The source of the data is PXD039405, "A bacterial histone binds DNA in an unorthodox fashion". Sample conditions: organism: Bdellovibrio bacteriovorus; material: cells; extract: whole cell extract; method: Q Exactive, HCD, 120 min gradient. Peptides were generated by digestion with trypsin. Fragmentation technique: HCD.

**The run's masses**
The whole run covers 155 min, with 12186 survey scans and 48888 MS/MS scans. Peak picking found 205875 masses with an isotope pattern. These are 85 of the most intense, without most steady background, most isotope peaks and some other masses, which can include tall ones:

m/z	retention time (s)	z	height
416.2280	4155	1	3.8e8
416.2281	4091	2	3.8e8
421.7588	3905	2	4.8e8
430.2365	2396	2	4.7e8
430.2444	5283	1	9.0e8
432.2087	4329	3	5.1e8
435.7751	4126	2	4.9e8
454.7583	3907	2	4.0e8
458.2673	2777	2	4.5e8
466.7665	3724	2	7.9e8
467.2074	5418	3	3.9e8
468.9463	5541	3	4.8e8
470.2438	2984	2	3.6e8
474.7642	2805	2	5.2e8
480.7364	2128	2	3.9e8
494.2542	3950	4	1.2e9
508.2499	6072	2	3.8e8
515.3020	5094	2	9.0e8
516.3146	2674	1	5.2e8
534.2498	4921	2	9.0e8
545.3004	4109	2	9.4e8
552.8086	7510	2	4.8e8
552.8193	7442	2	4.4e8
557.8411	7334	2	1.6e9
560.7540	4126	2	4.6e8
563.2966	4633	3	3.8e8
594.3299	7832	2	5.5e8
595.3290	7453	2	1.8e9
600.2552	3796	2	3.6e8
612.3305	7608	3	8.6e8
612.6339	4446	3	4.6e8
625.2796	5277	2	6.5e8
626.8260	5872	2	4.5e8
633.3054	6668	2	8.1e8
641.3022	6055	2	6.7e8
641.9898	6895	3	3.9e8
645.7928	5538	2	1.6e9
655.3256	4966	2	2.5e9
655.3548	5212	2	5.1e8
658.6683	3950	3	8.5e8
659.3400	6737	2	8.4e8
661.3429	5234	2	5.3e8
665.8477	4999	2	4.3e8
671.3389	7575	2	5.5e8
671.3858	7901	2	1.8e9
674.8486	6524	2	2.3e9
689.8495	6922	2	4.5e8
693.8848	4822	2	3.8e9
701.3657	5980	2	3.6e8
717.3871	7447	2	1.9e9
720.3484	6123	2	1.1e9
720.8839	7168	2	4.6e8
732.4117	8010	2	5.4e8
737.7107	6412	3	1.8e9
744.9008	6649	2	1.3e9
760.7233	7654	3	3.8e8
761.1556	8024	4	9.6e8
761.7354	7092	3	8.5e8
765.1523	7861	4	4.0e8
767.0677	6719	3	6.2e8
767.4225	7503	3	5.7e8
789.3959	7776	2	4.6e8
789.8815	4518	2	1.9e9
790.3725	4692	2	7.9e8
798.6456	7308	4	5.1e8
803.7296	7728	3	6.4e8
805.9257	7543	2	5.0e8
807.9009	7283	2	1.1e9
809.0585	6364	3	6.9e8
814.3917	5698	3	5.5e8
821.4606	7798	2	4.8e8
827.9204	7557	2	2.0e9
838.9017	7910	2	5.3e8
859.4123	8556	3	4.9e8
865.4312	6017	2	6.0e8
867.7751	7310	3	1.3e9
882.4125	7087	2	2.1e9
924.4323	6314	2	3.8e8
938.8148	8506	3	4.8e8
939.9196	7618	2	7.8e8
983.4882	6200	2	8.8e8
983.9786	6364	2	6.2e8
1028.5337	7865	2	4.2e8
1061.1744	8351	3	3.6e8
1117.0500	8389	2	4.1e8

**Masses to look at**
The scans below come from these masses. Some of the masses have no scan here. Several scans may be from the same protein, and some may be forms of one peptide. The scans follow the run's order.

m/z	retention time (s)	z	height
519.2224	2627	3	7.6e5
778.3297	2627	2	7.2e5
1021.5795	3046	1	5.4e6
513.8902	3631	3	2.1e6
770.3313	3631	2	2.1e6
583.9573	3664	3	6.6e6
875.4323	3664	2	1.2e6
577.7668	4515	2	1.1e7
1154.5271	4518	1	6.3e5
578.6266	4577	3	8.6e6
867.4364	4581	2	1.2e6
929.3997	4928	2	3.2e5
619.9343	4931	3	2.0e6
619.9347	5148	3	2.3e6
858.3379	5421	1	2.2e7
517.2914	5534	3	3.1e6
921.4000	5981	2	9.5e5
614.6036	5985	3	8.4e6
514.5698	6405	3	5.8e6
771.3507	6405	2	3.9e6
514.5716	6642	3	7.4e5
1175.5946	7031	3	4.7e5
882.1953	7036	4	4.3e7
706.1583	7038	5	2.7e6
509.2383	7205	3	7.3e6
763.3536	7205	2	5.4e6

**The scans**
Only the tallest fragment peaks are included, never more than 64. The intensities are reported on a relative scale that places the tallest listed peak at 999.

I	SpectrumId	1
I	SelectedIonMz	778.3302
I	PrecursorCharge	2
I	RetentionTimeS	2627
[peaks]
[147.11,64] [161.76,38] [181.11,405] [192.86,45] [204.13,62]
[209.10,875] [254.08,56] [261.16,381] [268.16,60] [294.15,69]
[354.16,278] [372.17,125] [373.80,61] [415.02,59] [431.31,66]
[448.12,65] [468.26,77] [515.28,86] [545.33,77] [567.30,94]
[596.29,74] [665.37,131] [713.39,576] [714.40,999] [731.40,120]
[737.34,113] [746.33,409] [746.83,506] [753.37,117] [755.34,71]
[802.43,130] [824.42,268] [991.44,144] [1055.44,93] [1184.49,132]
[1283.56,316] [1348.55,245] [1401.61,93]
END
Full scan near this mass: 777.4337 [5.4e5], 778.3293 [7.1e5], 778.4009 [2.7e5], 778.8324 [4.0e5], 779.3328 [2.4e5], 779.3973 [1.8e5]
What each peak is: y1 147.11 | a2 181.11 | y2 204.13 | b2 209.10 | y3 261.16 | b3-H2O 354.16 | prec-CH4SO++ 746.33 | prec-CH4SO++ isotope 746.83 | y11 1184.49 | y12-CH4SO 1283.56
Rank 1: HAYESC(cam)M(ox)ASLEGGK, good
From: Cystathionine gamma-lyase (metB, Q6MGX4)

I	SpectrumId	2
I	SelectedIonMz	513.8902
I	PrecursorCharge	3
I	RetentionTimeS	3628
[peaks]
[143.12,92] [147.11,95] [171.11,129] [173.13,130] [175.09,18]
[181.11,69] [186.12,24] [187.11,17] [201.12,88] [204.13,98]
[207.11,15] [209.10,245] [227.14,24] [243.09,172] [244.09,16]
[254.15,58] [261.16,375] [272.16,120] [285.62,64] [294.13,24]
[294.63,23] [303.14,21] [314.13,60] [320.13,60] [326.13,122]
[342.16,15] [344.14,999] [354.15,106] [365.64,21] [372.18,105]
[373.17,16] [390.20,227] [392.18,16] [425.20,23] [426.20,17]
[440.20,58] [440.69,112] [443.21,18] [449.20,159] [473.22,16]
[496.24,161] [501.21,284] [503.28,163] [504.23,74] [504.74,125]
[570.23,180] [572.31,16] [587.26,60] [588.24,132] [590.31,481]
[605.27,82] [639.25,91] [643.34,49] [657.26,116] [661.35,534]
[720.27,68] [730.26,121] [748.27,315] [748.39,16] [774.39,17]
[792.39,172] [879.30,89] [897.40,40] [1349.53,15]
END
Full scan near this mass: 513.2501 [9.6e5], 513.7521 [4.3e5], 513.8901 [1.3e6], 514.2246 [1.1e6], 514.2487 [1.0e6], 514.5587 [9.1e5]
Compared with scan 1, this peptide measures about 16.00 Da lighter. The peaks in common include scan 1's b2, y1, y2 and y3.
What each peak is: y1 147.11 | int. SL-CO 173.13 | a2 181.11 | y2-H2O 186.12 | y2-NH3 187.11 | int. SL 201.12 | y2 204.13 | b2 209.10 | int. EGG 244.09 | int. ASL-H2O 254.15 | y3 261.16 | int. ASL 272.16 | b5-H2O++ 285.62 | b3-H2O 354.15 | b6-H2O++ 365.64 | y4-NH3 373.17 | y4 390.20 | a4 473.22 | b4 501.21 | y5 503.28 | b5-H2O 570.23 | y6-H2O 572.31 | b5 588.24 | y6 590.31 | y7-H2O 643.34 | y7 661.35 | a6 720.27 | b6-H2O 730.26 | b6 748.27 | y8-H2O 774.39 | y8 792.39
Rank 1: HAYESC(cam)MASLEGGK, firm
From: Cystathionine gamma-lyase (metB, Q6MGX4)

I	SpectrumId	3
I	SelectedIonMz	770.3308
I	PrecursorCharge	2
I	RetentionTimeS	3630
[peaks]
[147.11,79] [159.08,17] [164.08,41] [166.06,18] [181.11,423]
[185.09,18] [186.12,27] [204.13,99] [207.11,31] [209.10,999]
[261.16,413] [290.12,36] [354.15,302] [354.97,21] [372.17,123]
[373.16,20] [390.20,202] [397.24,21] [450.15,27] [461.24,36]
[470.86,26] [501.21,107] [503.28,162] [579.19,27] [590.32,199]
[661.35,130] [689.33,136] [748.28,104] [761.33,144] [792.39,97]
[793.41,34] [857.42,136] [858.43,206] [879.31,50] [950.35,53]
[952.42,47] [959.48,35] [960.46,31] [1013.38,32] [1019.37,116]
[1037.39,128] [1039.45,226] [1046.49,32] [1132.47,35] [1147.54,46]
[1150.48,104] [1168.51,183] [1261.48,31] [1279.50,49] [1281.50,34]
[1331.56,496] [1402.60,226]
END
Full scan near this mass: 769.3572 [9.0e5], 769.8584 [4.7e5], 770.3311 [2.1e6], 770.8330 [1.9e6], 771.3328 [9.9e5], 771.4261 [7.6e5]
Same neutral mass as scan 2, in a different charge state and at about the same time. The peaks in common include that scan's y1, y2, y3, y4, y5, y6, y7 and y8.
What each peak is: y1 147.11 | int. AS 159.08 | a2 181.11 | y2-H2O 186.12 | y2 204.13 | b2 209.10 | y3 261.16 | int. MAS 290.12 | b3-H2O 354.15 | b3 372.17 | y4 390.20 | int. SC(cam)MA 450.15 | b4 501.21 | y5 503.28 | y6 590.32 | y7 661.35 | b6 748.28 | prec-H2O++ 761.33 | y8 792.39 | b7 879.31 | b8 950.35 | y9 952.42 | b9-H2O 1019.37 | b9 1037.39 | y10 1039.45 | b10-H2O 1132.47 | b10 1150.48 | y11 1168.51 | b11-H2O 1261.48 | b11 1279.50 | y12 1331.56 | y13 1402.60
Rank 1: HAYESC(cam)MASLEGGK, firm
From: Cystathionine gamma-lyase (metB, Q6MGX4)

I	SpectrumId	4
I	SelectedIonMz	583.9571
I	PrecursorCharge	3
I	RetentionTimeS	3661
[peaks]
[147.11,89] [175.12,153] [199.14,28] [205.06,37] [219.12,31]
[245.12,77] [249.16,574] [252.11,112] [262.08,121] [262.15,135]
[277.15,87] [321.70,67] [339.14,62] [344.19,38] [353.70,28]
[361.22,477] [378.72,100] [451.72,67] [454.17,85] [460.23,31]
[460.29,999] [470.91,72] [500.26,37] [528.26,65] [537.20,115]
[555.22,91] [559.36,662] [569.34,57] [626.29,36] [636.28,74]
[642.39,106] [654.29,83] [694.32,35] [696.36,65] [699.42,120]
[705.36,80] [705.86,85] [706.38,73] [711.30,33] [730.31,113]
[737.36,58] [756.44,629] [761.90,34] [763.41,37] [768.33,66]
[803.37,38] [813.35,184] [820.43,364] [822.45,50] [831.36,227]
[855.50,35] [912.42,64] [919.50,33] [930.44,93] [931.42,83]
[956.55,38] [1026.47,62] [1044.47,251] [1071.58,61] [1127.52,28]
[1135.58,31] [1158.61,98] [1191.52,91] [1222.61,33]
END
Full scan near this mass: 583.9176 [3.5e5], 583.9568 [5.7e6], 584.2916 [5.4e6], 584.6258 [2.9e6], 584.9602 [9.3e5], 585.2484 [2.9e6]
What each peak is: y1 175.12 | int. VV 199.14 | int. GM(ox) 205.06 | y2-NH3 245.12 | a2 249.16 | int. GGH 252.11 | int. GGM(ox) 262.08 | y2 262.15 | b2 277.15 | y6-CH4SO++ 321.70 | int. GGHS 339.14 | y3-NH3 344.19 | y6++ 353.70 | y3 361.22 | y4 460.29 | a5 500.26 | b5 528.26 | y5 559.36 | y6-CH4SO 642.39 | y7-CH4SO 699.42 | y15-CH4SO++ 705.36 | y15-CH4SO++ isotope 705.86 | b7 730.31 | y15++ 737.36 | y8-CH4SO 756.44 | y7 763.41 | a8 803.37 | b8-H2O 813.35 | y8 820.43 | b8 831.36 | y9-CH4SO 855.50 | b9-H2O 912.42 | y9 919.50 | b9 930.44 | y10-CH4SO 956.55 | b11-H2O 1026.47 | b11 1044.47 | y11-CH4SO 1071.58 | y11 1135.58 | y12-CH4SO 1158.61 | b12 1191.52 | y12 1222.61
Rank 1: YIGGHSDTVGGM(ox)VVVSR, firm
From: Cystathionine gamma-lyase (metB, Q6MGX4)

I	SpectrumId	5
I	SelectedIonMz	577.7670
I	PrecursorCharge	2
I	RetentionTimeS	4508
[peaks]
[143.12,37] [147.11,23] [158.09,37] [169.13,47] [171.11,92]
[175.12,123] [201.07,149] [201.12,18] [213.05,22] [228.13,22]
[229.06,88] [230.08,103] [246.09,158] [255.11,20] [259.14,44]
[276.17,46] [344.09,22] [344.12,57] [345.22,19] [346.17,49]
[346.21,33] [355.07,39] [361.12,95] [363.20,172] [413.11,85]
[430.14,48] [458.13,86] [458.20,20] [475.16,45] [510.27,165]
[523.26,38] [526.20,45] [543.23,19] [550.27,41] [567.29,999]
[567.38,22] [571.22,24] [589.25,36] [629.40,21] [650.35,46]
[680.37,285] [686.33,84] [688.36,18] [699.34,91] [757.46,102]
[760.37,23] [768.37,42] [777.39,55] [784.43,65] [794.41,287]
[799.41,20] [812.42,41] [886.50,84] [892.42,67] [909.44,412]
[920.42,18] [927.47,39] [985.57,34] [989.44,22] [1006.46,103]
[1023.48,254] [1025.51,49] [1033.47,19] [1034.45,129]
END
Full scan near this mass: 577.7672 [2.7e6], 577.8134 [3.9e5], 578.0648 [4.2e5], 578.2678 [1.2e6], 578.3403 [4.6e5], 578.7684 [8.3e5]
What each peak is: int. LG-CO 143.12 | y1-NH3 158.09 | int. LG 171.11 | y1 175.12 | int. NL 228.13 | b2-NH3 229.06 | int. ND 230.08 | b2 246.09 | y2-NH3 259.14 | y2 276.17 | int. NDN 344.12 | y3-NH3 346.17 | b3 361.12 | y3 363.20 | b4-NH3 458.13 | b4 475.16 | y4 510.27 | y5 567.29 | b5-NH3 571.22 | y6 680.37 | y7-NH3 777.39 | y7 794.41 | y8-NH3 892.42 | y8 909.44 | y9-NH3 1006.46 | y9 1023.48
Rank 1: MNDNLGFSTR, firm
From: Cystathionine gamma-lyase (metB, Q6MGX4)

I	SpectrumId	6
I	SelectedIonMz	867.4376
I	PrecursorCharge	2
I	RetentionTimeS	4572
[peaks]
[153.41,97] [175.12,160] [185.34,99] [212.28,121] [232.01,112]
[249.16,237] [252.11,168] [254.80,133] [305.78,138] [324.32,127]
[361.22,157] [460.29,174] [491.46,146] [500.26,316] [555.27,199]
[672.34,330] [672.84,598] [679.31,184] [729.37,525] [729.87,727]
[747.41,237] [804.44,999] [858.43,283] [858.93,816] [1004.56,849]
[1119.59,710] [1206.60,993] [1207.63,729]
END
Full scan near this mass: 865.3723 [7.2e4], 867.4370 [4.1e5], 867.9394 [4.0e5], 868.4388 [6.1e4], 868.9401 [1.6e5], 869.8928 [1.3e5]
Against scan 4, the neutral mass is about 15.99 Da lighter. Recurring here: that scan's y1, y3 and y4. Moved by the same mass, divided by the ion's charge: scan 4's y7 to 747.41, y8 to 804.44, y11 to 1119.59, y12 to 1206.60, y15++ to 729.37.
What each peak is: y1 175.12 | a2 249.16 | int. GGH 252.11 | y3 361.22 | y4 460.29 | y13++ 672.34 | y15++ 729.37 | y15++ isotope 729.87 | y7 747.41 | y8 804.44 | prec-H2O++ 858.43 | prec-NH3++ 858.93 | y10 1004.56 | y11 1119.59 | y12 1206.60
Rank 1: YIGGHSDTVGGMVVVSR, firm
From: Cystathionine gamma-lyase (metB, Q6MGX4)

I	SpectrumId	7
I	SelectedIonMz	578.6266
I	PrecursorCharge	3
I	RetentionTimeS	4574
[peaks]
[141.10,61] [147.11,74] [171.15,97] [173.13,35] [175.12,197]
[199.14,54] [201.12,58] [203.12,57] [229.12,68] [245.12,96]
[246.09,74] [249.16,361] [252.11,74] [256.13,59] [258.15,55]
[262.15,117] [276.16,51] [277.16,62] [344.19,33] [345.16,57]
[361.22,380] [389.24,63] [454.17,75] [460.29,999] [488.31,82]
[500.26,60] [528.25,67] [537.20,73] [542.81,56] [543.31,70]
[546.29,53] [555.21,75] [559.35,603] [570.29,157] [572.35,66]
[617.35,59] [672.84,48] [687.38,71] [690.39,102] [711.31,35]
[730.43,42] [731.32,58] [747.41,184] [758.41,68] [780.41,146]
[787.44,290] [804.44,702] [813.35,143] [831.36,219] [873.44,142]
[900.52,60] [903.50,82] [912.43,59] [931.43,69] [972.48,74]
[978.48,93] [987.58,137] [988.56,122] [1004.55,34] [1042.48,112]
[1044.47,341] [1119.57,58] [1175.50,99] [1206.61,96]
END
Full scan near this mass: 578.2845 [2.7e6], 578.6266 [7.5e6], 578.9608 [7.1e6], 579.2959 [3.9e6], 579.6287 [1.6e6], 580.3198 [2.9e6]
Same neutral mass as scan 6, in a different charge state and at about the same time. Recurring here: that scan's y1, y3, y4, y7, y8, y10, y11 and y12.
What each peak is: int. VV-CO 171.15 | int. TV-CO 173.13 | y1 175.12 | int. VV 199.14 | int. TV 201.12 | y2-NH3 245.12 | int. GGM 246.09 | a2 249.16 | int. GGH 252.11 | int. TVG 258.15 | y2 262.15 | b2 277.16 | y3-NH3 344.19 | int. VGGM 345.16 | y3 361.22 | y4 460.29 | a5 500.26 | b5 528.25 | y5 559.35 | y6 690.39 | y7 747.41 | y8 804.44 | b8-H2O 813.35 | b8 831.36 | y9 903.50 | b9-H2O 912.43 | y10 1004.55 | b11 1044.47 | y11 1119.57 | b12 1175.50 | y12 1206.61
Rank 1: YIGGHSDTVGGMVVVSR, firm
From: Cystathionine gamma-lyase (metB, Q6MGX4)

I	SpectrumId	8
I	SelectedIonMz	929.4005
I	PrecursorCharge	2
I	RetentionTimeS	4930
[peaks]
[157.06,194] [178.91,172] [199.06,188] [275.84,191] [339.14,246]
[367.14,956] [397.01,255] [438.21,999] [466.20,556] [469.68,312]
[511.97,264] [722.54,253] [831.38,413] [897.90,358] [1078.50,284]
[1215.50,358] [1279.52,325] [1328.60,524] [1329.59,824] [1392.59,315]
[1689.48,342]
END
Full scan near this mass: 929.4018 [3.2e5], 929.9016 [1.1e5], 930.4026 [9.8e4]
What each peak is: b4 367.14 | a5 438.21 | b5 466.20 | y7 831.38 | y11 1279.52 | y12-CH4SO 1328.60 | y12-CH4SO isotope 1329.59 | y12 1392.59
Rank 1: GGDHVIAM(ox)DDMYGGTFR, good
From: Cystathionine gamma-lyase (metB, Q6MGX4)

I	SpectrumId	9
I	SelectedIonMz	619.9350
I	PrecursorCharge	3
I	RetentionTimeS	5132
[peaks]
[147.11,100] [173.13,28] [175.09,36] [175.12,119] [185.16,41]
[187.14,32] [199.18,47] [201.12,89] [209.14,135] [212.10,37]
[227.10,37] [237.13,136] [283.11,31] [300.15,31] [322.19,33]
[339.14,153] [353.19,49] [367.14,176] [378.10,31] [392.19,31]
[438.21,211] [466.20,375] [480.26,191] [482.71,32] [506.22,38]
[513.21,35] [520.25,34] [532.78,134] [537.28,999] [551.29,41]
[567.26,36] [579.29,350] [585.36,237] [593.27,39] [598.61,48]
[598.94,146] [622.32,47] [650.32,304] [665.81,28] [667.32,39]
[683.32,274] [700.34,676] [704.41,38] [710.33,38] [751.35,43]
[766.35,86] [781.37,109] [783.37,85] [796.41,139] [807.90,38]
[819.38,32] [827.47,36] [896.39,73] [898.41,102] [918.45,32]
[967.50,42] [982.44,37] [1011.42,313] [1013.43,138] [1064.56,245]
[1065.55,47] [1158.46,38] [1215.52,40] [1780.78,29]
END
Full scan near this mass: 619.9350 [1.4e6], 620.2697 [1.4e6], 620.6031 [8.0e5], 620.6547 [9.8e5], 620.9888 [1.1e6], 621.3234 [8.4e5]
What each peak is: y1 175.12 | y2 322.19 | a4 339.14 | b4 367.14 | int. DDM(ox) 378.10 | a5 438.21 | b5 466.20 | y4 480.26 | b10++ 506.22 | y5-NH3 520.25 | y5 537.28 | a6 551.29 | b6 579.29 | prec-CH4SO+++ 598.61 | b7 650.32 | y6-NH3 683.32 | y6 700.34 | b8 781.37 | b9 896.39 | y8-CH4SO 898.41 | b10 1011.42 | y9-CH4SO 1013.43 | b11 1158.46 | y11-CH4SO 1215.52
Rank 1: GGDHVIAMDDM(ox)YGGTFR, firm
From: Cystathionine gamma-lyase (metB, Q6MGX4)
Probable co-eluting peptide: HVM(ox)ELGIPNMHPELVK (3+, m/z 620.66): y1 147.11 | b2 237.13 | b4 513.21 | y5 585.36 | b7 796.41 | y8 967.50 | y9 1064.56

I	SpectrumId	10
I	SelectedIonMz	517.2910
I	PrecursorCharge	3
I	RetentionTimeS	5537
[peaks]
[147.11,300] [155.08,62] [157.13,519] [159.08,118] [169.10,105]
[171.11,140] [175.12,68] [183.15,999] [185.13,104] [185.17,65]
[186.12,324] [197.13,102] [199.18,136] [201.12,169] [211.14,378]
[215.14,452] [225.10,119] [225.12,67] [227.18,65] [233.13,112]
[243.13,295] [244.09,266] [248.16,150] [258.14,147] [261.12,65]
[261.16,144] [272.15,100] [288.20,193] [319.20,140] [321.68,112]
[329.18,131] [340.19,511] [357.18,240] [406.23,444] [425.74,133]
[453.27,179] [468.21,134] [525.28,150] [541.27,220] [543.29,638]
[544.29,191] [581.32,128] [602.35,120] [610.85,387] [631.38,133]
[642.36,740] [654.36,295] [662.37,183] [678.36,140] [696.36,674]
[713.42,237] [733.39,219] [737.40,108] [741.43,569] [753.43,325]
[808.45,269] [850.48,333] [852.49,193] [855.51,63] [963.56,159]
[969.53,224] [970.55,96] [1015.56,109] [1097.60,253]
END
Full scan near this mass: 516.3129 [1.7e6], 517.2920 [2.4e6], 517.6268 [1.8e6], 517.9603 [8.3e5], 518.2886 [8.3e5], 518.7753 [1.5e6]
What each peak is: y1 147.11 | int. SA 159.08 | int. LG 171.11 | a2 183.15 | b2 211.14 | int. LE-CO 215.14 | int. HS 225.10 | int. LE 243.13 | int. GAD 244.09 | y2 248.16 | y5++ 272.15 | y3 319.20 | y6++ 321.68 | b3 340.19 | int. LGAD 357.18 | y4 406.23 | b4 453.27 | y5-H2O 525.28 | y5 543.29 | y6 642.36 | b7 696.36 | y7 741.43 | y11 1097.60
Rank 1: PLELGADIVVHSATK, firm
From: Cystathionine gamma-lyase (metB, Q6MGX4)

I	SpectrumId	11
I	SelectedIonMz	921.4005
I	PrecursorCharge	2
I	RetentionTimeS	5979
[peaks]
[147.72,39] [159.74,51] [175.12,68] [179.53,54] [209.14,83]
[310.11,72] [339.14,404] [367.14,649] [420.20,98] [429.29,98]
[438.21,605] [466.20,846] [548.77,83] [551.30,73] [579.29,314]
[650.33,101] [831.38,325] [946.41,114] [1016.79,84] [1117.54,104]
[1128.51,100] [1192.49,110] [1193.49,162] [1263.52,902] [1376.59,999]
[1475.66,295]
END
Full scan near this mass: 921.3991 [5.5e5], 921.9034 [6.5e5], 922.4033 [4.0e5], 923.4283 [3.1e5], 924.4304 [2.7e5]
Against scan 9, this peptide measures about 16.00 Da lighter. The peaks in common include that scan's b4, b5, b6, b7 and y1.
What each peak is: y1 175.12 | int. GDH 310.11 | a4 339.14 | b4 367.14 | a5 438.21 | b5 466.20 | b6 579.29 | b7 650.33 | y7 831.38 | y8 946.41 | y10 1192.49 | y10 isotope 1193.49 | y11 1263.52 | y12 1376.59 | y13 1475.66
Rank 1: GGDHVIAMDDMYGGTFR, good
From: Cystathionine gamma-lyase (metB, Q6MGX4)

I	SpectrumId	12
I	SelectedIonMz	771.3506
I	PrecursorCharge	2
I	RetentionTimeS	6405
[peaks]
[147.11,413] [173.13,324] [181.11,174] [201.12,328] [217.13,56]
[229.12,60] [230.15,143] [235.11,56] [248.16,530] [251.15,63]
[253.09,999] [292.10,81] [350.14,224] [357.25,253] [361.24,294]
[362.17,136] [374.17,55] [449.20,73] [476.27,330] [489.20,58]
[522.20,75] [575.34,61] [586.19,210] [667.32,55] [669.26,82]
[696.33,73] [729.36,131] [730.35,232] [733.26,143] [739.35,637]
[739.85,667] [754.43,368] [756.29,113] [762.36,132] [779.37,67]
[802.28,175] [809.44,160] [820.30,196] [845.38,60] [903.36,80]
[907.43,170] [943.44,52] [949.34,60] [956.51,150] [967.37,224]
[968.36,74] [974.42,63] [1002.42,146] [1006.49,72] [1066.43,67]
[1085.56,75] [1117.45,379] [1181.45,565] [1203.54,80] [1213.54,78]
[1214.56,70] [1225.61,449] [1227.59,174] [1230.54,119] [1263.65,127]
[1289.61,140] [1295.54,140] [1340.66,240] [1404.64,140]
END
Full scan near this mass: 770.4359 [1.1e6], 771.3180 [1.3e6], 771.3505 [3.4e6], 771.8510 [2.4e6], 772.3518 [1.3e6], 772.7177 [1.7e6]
What each peak is: y1 147.11 | int. DL-CO 201.12 | int. DL 229.12 | y2-H2O 230.15 | int. FS 235.11 | y2 248.16 | b2 253.09 | b3-H2O 292.10 | y3 361.24 | int. FVD 362.17 | int. SFVD 449.20 | y4 476.27 | y5 575.34 | b5 586.19 | b6 733.26 | prec-CH4SO++ 739.35 | prec-CH4SO++ isotope 739.85 | b7-CH4SO 756.29 | b7-H2O 802.28 | y7 809.44 | b7 820.30 | b8-H2O 949.34 | y8 956.51 | b8 967.37 | b9-CH4SO 1002.42 | b9 1066.43 | y9 1085.56 | b10 1181.45 | y11-CH4SO 1225.61 | b11-CH4SO 1230.54 | y11 1289.61 | y12 1404.64
Rank 1: HDGM(ox)EFSFVDLTK, firm
From: Cystathionine gamma-lyase (metB, Q6MGX4)

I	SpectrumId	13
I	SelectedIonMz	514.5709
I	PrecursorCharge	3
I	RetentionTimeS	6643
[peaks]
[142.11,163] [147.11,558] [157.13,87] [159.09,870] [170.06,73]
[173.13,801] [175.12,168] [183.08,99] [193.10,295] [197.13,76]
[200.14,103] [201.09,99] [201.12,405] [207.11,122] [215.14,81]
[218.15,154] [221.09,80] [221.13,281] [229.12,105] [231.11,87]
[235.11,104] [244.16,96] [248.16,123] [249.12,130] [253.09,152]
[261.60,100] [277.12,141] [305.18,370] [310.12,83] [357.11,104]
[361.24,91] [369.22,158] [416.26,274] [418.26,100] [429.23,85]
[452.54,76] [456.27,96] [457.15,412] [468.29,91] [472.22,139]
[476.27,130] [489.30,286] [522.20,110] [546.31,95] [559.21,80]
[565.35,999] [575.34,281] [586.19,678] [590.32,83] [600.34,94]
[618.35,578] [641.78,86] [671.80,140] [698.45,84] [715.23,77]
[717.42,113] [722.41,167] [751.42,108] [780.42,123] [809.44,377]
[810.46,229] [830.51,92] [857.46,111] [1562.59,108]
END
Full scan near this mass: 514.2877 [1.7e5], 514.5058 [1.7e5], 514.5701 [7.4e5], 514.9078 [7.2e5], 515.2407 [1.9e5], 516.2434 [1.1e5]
The same neutral mass as scan 12, at another charge, but 4 min later. The peaks in common include that scan's b2, b5, y1, y2, y3, y4, y5 and y7.
What each peak is: y1 147.11 | y2 248.16 | b2 253.09 | b3 310.12 | y3 361.24 | int. VDLT 429.23 | b4 457.15 | y4 476.27 | b5-CH4SO 522.20 | y5 575.34 | b5 586.19 | y6 722.41 | y7 809.44
Rank 1: HDGM(ox)EFSFVDLTK, firm
From: Cystathionine gamma-lyase (metB, Q6MGX4)

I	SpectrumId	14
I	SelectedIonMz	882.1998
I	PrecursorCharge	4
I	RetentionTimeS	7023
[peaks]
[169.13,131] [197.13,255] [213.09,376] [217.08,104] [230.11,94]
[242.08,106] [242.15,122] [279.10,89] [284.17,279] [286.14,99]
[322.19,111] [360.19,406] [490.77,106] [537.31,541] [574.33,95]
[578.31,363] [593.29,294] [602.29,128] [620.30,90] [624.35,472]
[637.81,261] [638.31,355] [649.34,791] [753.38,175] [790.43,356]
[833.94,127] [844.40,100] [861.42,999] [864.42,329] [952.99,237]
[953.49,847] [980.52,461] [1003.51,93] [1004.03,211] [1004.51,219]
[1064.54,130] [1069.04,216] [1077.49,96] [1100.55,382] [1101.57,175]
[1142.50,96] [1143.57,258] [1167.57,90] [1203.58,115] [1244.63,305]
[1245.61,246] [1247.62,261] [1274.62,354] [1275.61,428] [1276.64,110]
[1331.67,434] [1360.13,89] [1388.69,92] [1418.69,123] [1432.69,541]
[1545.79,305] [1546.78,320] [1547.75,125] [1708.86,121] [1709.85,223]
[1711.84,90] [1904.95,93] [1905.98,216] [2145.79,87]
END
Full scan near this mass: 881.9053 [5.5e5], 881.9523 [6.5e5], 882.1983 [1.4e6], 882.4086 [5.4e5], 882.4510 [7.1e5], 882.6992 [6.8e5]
What each peak is: int. PV-CO 169.13 | int. PV 197.13 | int. PD 213.09 | int. ES 217.08 | int. TGA 230.11 | int. GAI 242.15 | y2 284.17 | int. PST 286.14 | b3 322.19 | int. PVY 360.19 | y9++ 490.77 | y5 537.31 | b6 578.31 | b13-H2O++ 593.29 | b13++ 602.29 | y6 624.35 | b14++ 637.81 | b14++ isotope 638.31 | b7 649.34 | y7 753.38 | b9-NH3 844.40 | b9 861.42 | y8-NH3 864.42 | y17++ 952.99 | y17++ isotope 953.49 | y9 980.52 | y18++ 1003.51 | y19++ 1069.04 | y10 1143.57 | b13 1203.58 | y11 1244.63 | b14 1274.62 | y12 1331.67 | y13 1432.69 | y14 1545.79 | y14 isotope 1546.78 | y15 1708.86 | y15 isotope 1709.85
Rank 1: AIHAGQAPDPSTGAIMTPVYLTSTYVQESPGVHK with an M+2 precursor, firm
From: Cystathionine gamma-lyase (metB, Q6MGX4)

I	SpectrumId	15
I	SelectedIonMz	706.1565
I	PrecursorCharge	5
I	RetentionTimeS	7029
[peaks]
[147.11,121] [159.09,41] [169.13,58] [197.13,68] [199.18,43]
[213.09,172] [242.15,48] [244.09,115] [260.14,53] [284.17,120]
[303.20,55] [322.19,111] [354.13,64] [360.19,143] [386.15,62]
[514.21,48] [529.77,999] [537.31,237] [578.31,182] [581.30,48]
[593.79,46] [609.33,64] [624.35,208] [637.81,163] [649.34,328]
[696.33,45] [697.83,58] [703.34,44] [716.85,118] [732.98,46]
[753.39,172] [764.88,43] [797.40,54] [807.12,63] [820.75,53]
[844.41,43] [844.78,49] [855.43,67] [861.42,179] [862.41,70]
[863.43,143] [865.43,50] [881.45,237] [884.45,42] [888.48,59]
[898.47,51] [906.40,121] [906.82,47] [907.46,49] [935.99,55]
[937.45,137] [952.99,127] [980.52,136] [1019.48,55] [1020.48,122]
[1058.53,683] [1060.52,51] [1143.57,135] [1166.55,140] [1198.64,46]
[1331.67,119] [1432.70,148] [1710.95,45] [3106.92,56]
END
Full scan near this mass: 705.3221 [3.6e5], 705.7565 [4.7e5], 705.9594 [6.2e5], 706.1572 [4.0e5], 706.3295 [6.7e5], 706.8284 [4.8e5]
What each peak is: y1 147.11 | int. PV-CO 169.13 | int. PV 197.13 | int. PD 213.09 | int. GAI 242.15 | y2 284.17 | b3 322.19 | int. PVY 360.19 | y5 537.31 | b6 578.31 | y6 624.35 | b14++ 637.81 | b7 649.34 | y13++ 716.85 | y7 753.39 | y14-NH3++ 764.88 | b9-NH3 844.41 | b9 861.42 | y8-H2O 863.43 | y8 881.45 | y17++ 952.99 | y9 980.52 | y19-NH3++ 1060.52 | y10 1143.57 | y12 1331.67 | y13 1432.70
Rank 1: AIHAGQAPDPSTGAIMTPVYLTSTYVQESPGVHK with an M+3 precursor, good
From: Cystathionine gamma-lyase (metB, Q6MGX4)

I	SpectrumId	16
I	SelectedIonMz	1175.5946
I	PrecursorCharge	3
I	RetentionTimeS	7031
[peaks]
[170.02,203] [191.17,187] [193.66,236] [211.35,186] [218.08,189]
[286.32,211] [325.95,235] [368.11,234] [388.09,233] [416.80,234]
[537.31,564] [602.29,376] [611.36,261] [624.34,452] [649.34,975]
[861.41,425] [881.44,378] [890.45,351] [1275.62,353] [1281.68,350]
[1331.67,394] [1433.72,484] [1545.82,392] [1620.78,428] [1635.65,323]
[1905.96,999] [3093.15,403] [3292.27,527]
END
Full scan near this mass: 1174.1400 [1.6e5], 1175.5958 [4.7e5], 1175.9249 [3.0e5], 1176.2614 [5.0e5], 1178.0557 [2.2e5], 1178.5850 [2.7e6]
What each peak is: y5 537.31 | b13++ 602.29 | y6 624.34 | b7 649.34 | b9 861.41 | y8 881.44 | y12 1331.67 | y14 1545.82 | b32++ 1620.78
Rank 1: AIHAGQAPDPSTGAIMTPVYLTSTYVQESPGVHK with an M+1 precursor, good
From: Cystathionine gamma-lyase (metB, Q6MGX4)

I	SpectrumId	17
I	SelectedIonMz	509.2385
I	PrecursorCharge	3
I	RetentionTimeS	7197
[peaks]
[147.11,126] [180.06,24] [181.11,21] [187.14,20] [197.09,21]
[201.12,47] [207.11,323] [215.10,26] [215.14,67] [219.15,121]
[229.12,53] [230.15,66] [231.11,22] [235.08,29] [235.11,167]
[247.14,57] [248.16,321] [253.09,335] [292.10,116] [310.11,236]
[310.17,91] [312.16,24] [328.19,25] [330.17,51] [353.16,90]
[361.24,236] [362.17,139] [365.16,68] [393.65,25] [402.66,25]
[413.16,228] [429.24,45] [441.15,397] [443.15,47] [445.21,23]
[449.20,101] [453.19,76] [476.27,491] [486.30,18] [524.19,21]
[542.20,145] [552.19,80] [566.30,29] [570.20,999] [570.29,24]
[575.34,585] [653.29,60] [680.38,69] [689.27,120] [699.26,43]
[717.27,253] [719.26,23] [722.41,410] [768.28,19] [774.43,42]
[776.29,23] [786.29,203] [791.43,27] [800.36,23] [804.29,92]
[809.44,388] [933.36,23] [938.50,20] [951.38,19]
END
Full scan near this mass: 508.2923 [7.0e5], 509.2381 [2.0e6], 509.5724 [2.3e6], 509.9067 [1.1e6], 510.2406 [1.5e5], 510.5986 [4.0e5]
Compared with scan 12, this peptide measures about 15.99 Da lighter. The peaks in common include that scan's b2, y1, y2, y3, y4, y5 and y7. Shifted by that mass: scan 12's b5 to 570.20, b6 to 717.27, b7 to 804.29.
What each peak is: y1 147.11 | int. LT-CO 187.14 | int. DL-CO 201.12 | int. FS-CO 207.11 | int. VD 215.10 | int. LT 215.14 | int. FV-CO 219.15 | int. DL 229.12 | y2-H2O 230.15 | b2-H2O 235.08 | int. FS 235.11 | int. FV 247.14 | y2 248.16 | b2 253.09 | b3-H2O 292.10 | b3 310.11 | int. DLT-H2O 312.16 | int. VDL 328.19 | int. DLT 330.17 | y3 361.24 | int. FVD 362.17 | b7-H2O++ 393.65 | b7++ 402.66 | a4 413.16 | int. VDLT 429.24 | b4 441.15 | int. SFVD 449.20 | y4 476.27 | a5 542.20 | b5-H2O 552.19 | b5 570.20 | y5 575.34 | a6 689.27 | b6-H2O 699.26 | b6 717.27 | y6 722.41 | b7-H2O 786.29 | y7-H2O 791.43 | b7 804.29 | y7 809.44 | b8-H2O 933.36 | y8-H2O 938.50
Rank 1: HDGMEFSFVDLTK, firm
From: Cystathionine gamma-lyase (metB, Q6MGX4)

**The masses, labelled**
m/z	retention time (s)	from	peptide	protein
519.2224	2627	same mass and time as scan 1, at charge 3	HAYESC(cam)M(ox)ASLEGGK	metB
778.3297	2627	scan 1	HAYESC(cam)M(ox)ASLEGGK	metB
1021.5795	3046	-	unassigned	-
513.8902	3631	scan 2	HAYESC(cam)MASLEGGK	metB
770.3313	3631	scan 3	HAYESC(cam)MASLEGGK	metB
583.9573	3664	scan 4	YIGGHSDTVGGM(ox)VVVSR	metB
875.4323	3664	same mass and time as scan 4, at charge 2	YIGGHSDTVGGM(ox)VVVSR	metB
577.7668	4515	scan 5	MNDNLGFSTR	metB
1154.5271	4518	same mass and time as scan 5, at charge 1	MNDNLGFSTR	metB
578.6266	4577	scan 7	YIGGHSDTVGGMVVVSR	metB
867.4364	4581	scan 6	YIGGHSDTVGGMVVVSR	metB
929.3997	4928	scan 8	GGDHVIAM(ox)DDMYGGTFR	metB
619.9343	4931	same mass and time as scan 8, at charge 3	GGDHVIAM(ox)DDMYGGTFR	metB
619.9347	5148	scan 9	GGDHVIAMDDM(ox)YGGTFR	metB
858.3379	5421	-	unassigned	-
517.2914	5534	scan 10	PLELGADIVVHSATK	metB
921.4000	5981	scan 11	GGDHVIAMDDMYGGTFR	metB
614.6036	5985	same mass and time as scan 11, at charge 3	GGDHVIAMDDMYGGTFR	metB
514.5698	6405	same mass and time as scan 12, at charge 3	HDGM(ox)EFSFVDLTK	metB
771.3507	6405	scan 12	HDGM(ox)EFSFVDLTK	metB
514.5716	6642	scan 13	HDGM(ox)EFSFVDLTK	metB
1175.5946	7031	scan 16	AIHAGQAPDPSTGAIMTPVYLTSTYVQESPGVHK with an M+1 precursor	metB
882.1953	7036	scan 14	AIHAGQAPDPSTGAIMTPVYLTSTYVQESPGVHK with an M+2 precursor	metB
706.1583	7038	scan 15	AIHAGQAPDPSTGAIMTPVYLTSTYVQESPGVHK with an M+3 precursor	metB
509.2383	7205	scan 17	HDGMEFSFVDLTK	metB
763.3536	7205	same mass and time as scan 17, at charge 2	HDGMEFSFVDLTK	metB

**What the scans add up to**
- Scans 1, 2, 3, 4, 5, 6, 7, 8, 9, 10, 11, 12, 13, 14, 15, 16 and 17: 7 peptides of Cystathionine gamma-lyase (metB, Q6MGX4). These scans cover residues 4-47, 60-73, 94-110, 118-130 and 188-219 of its 387 residues.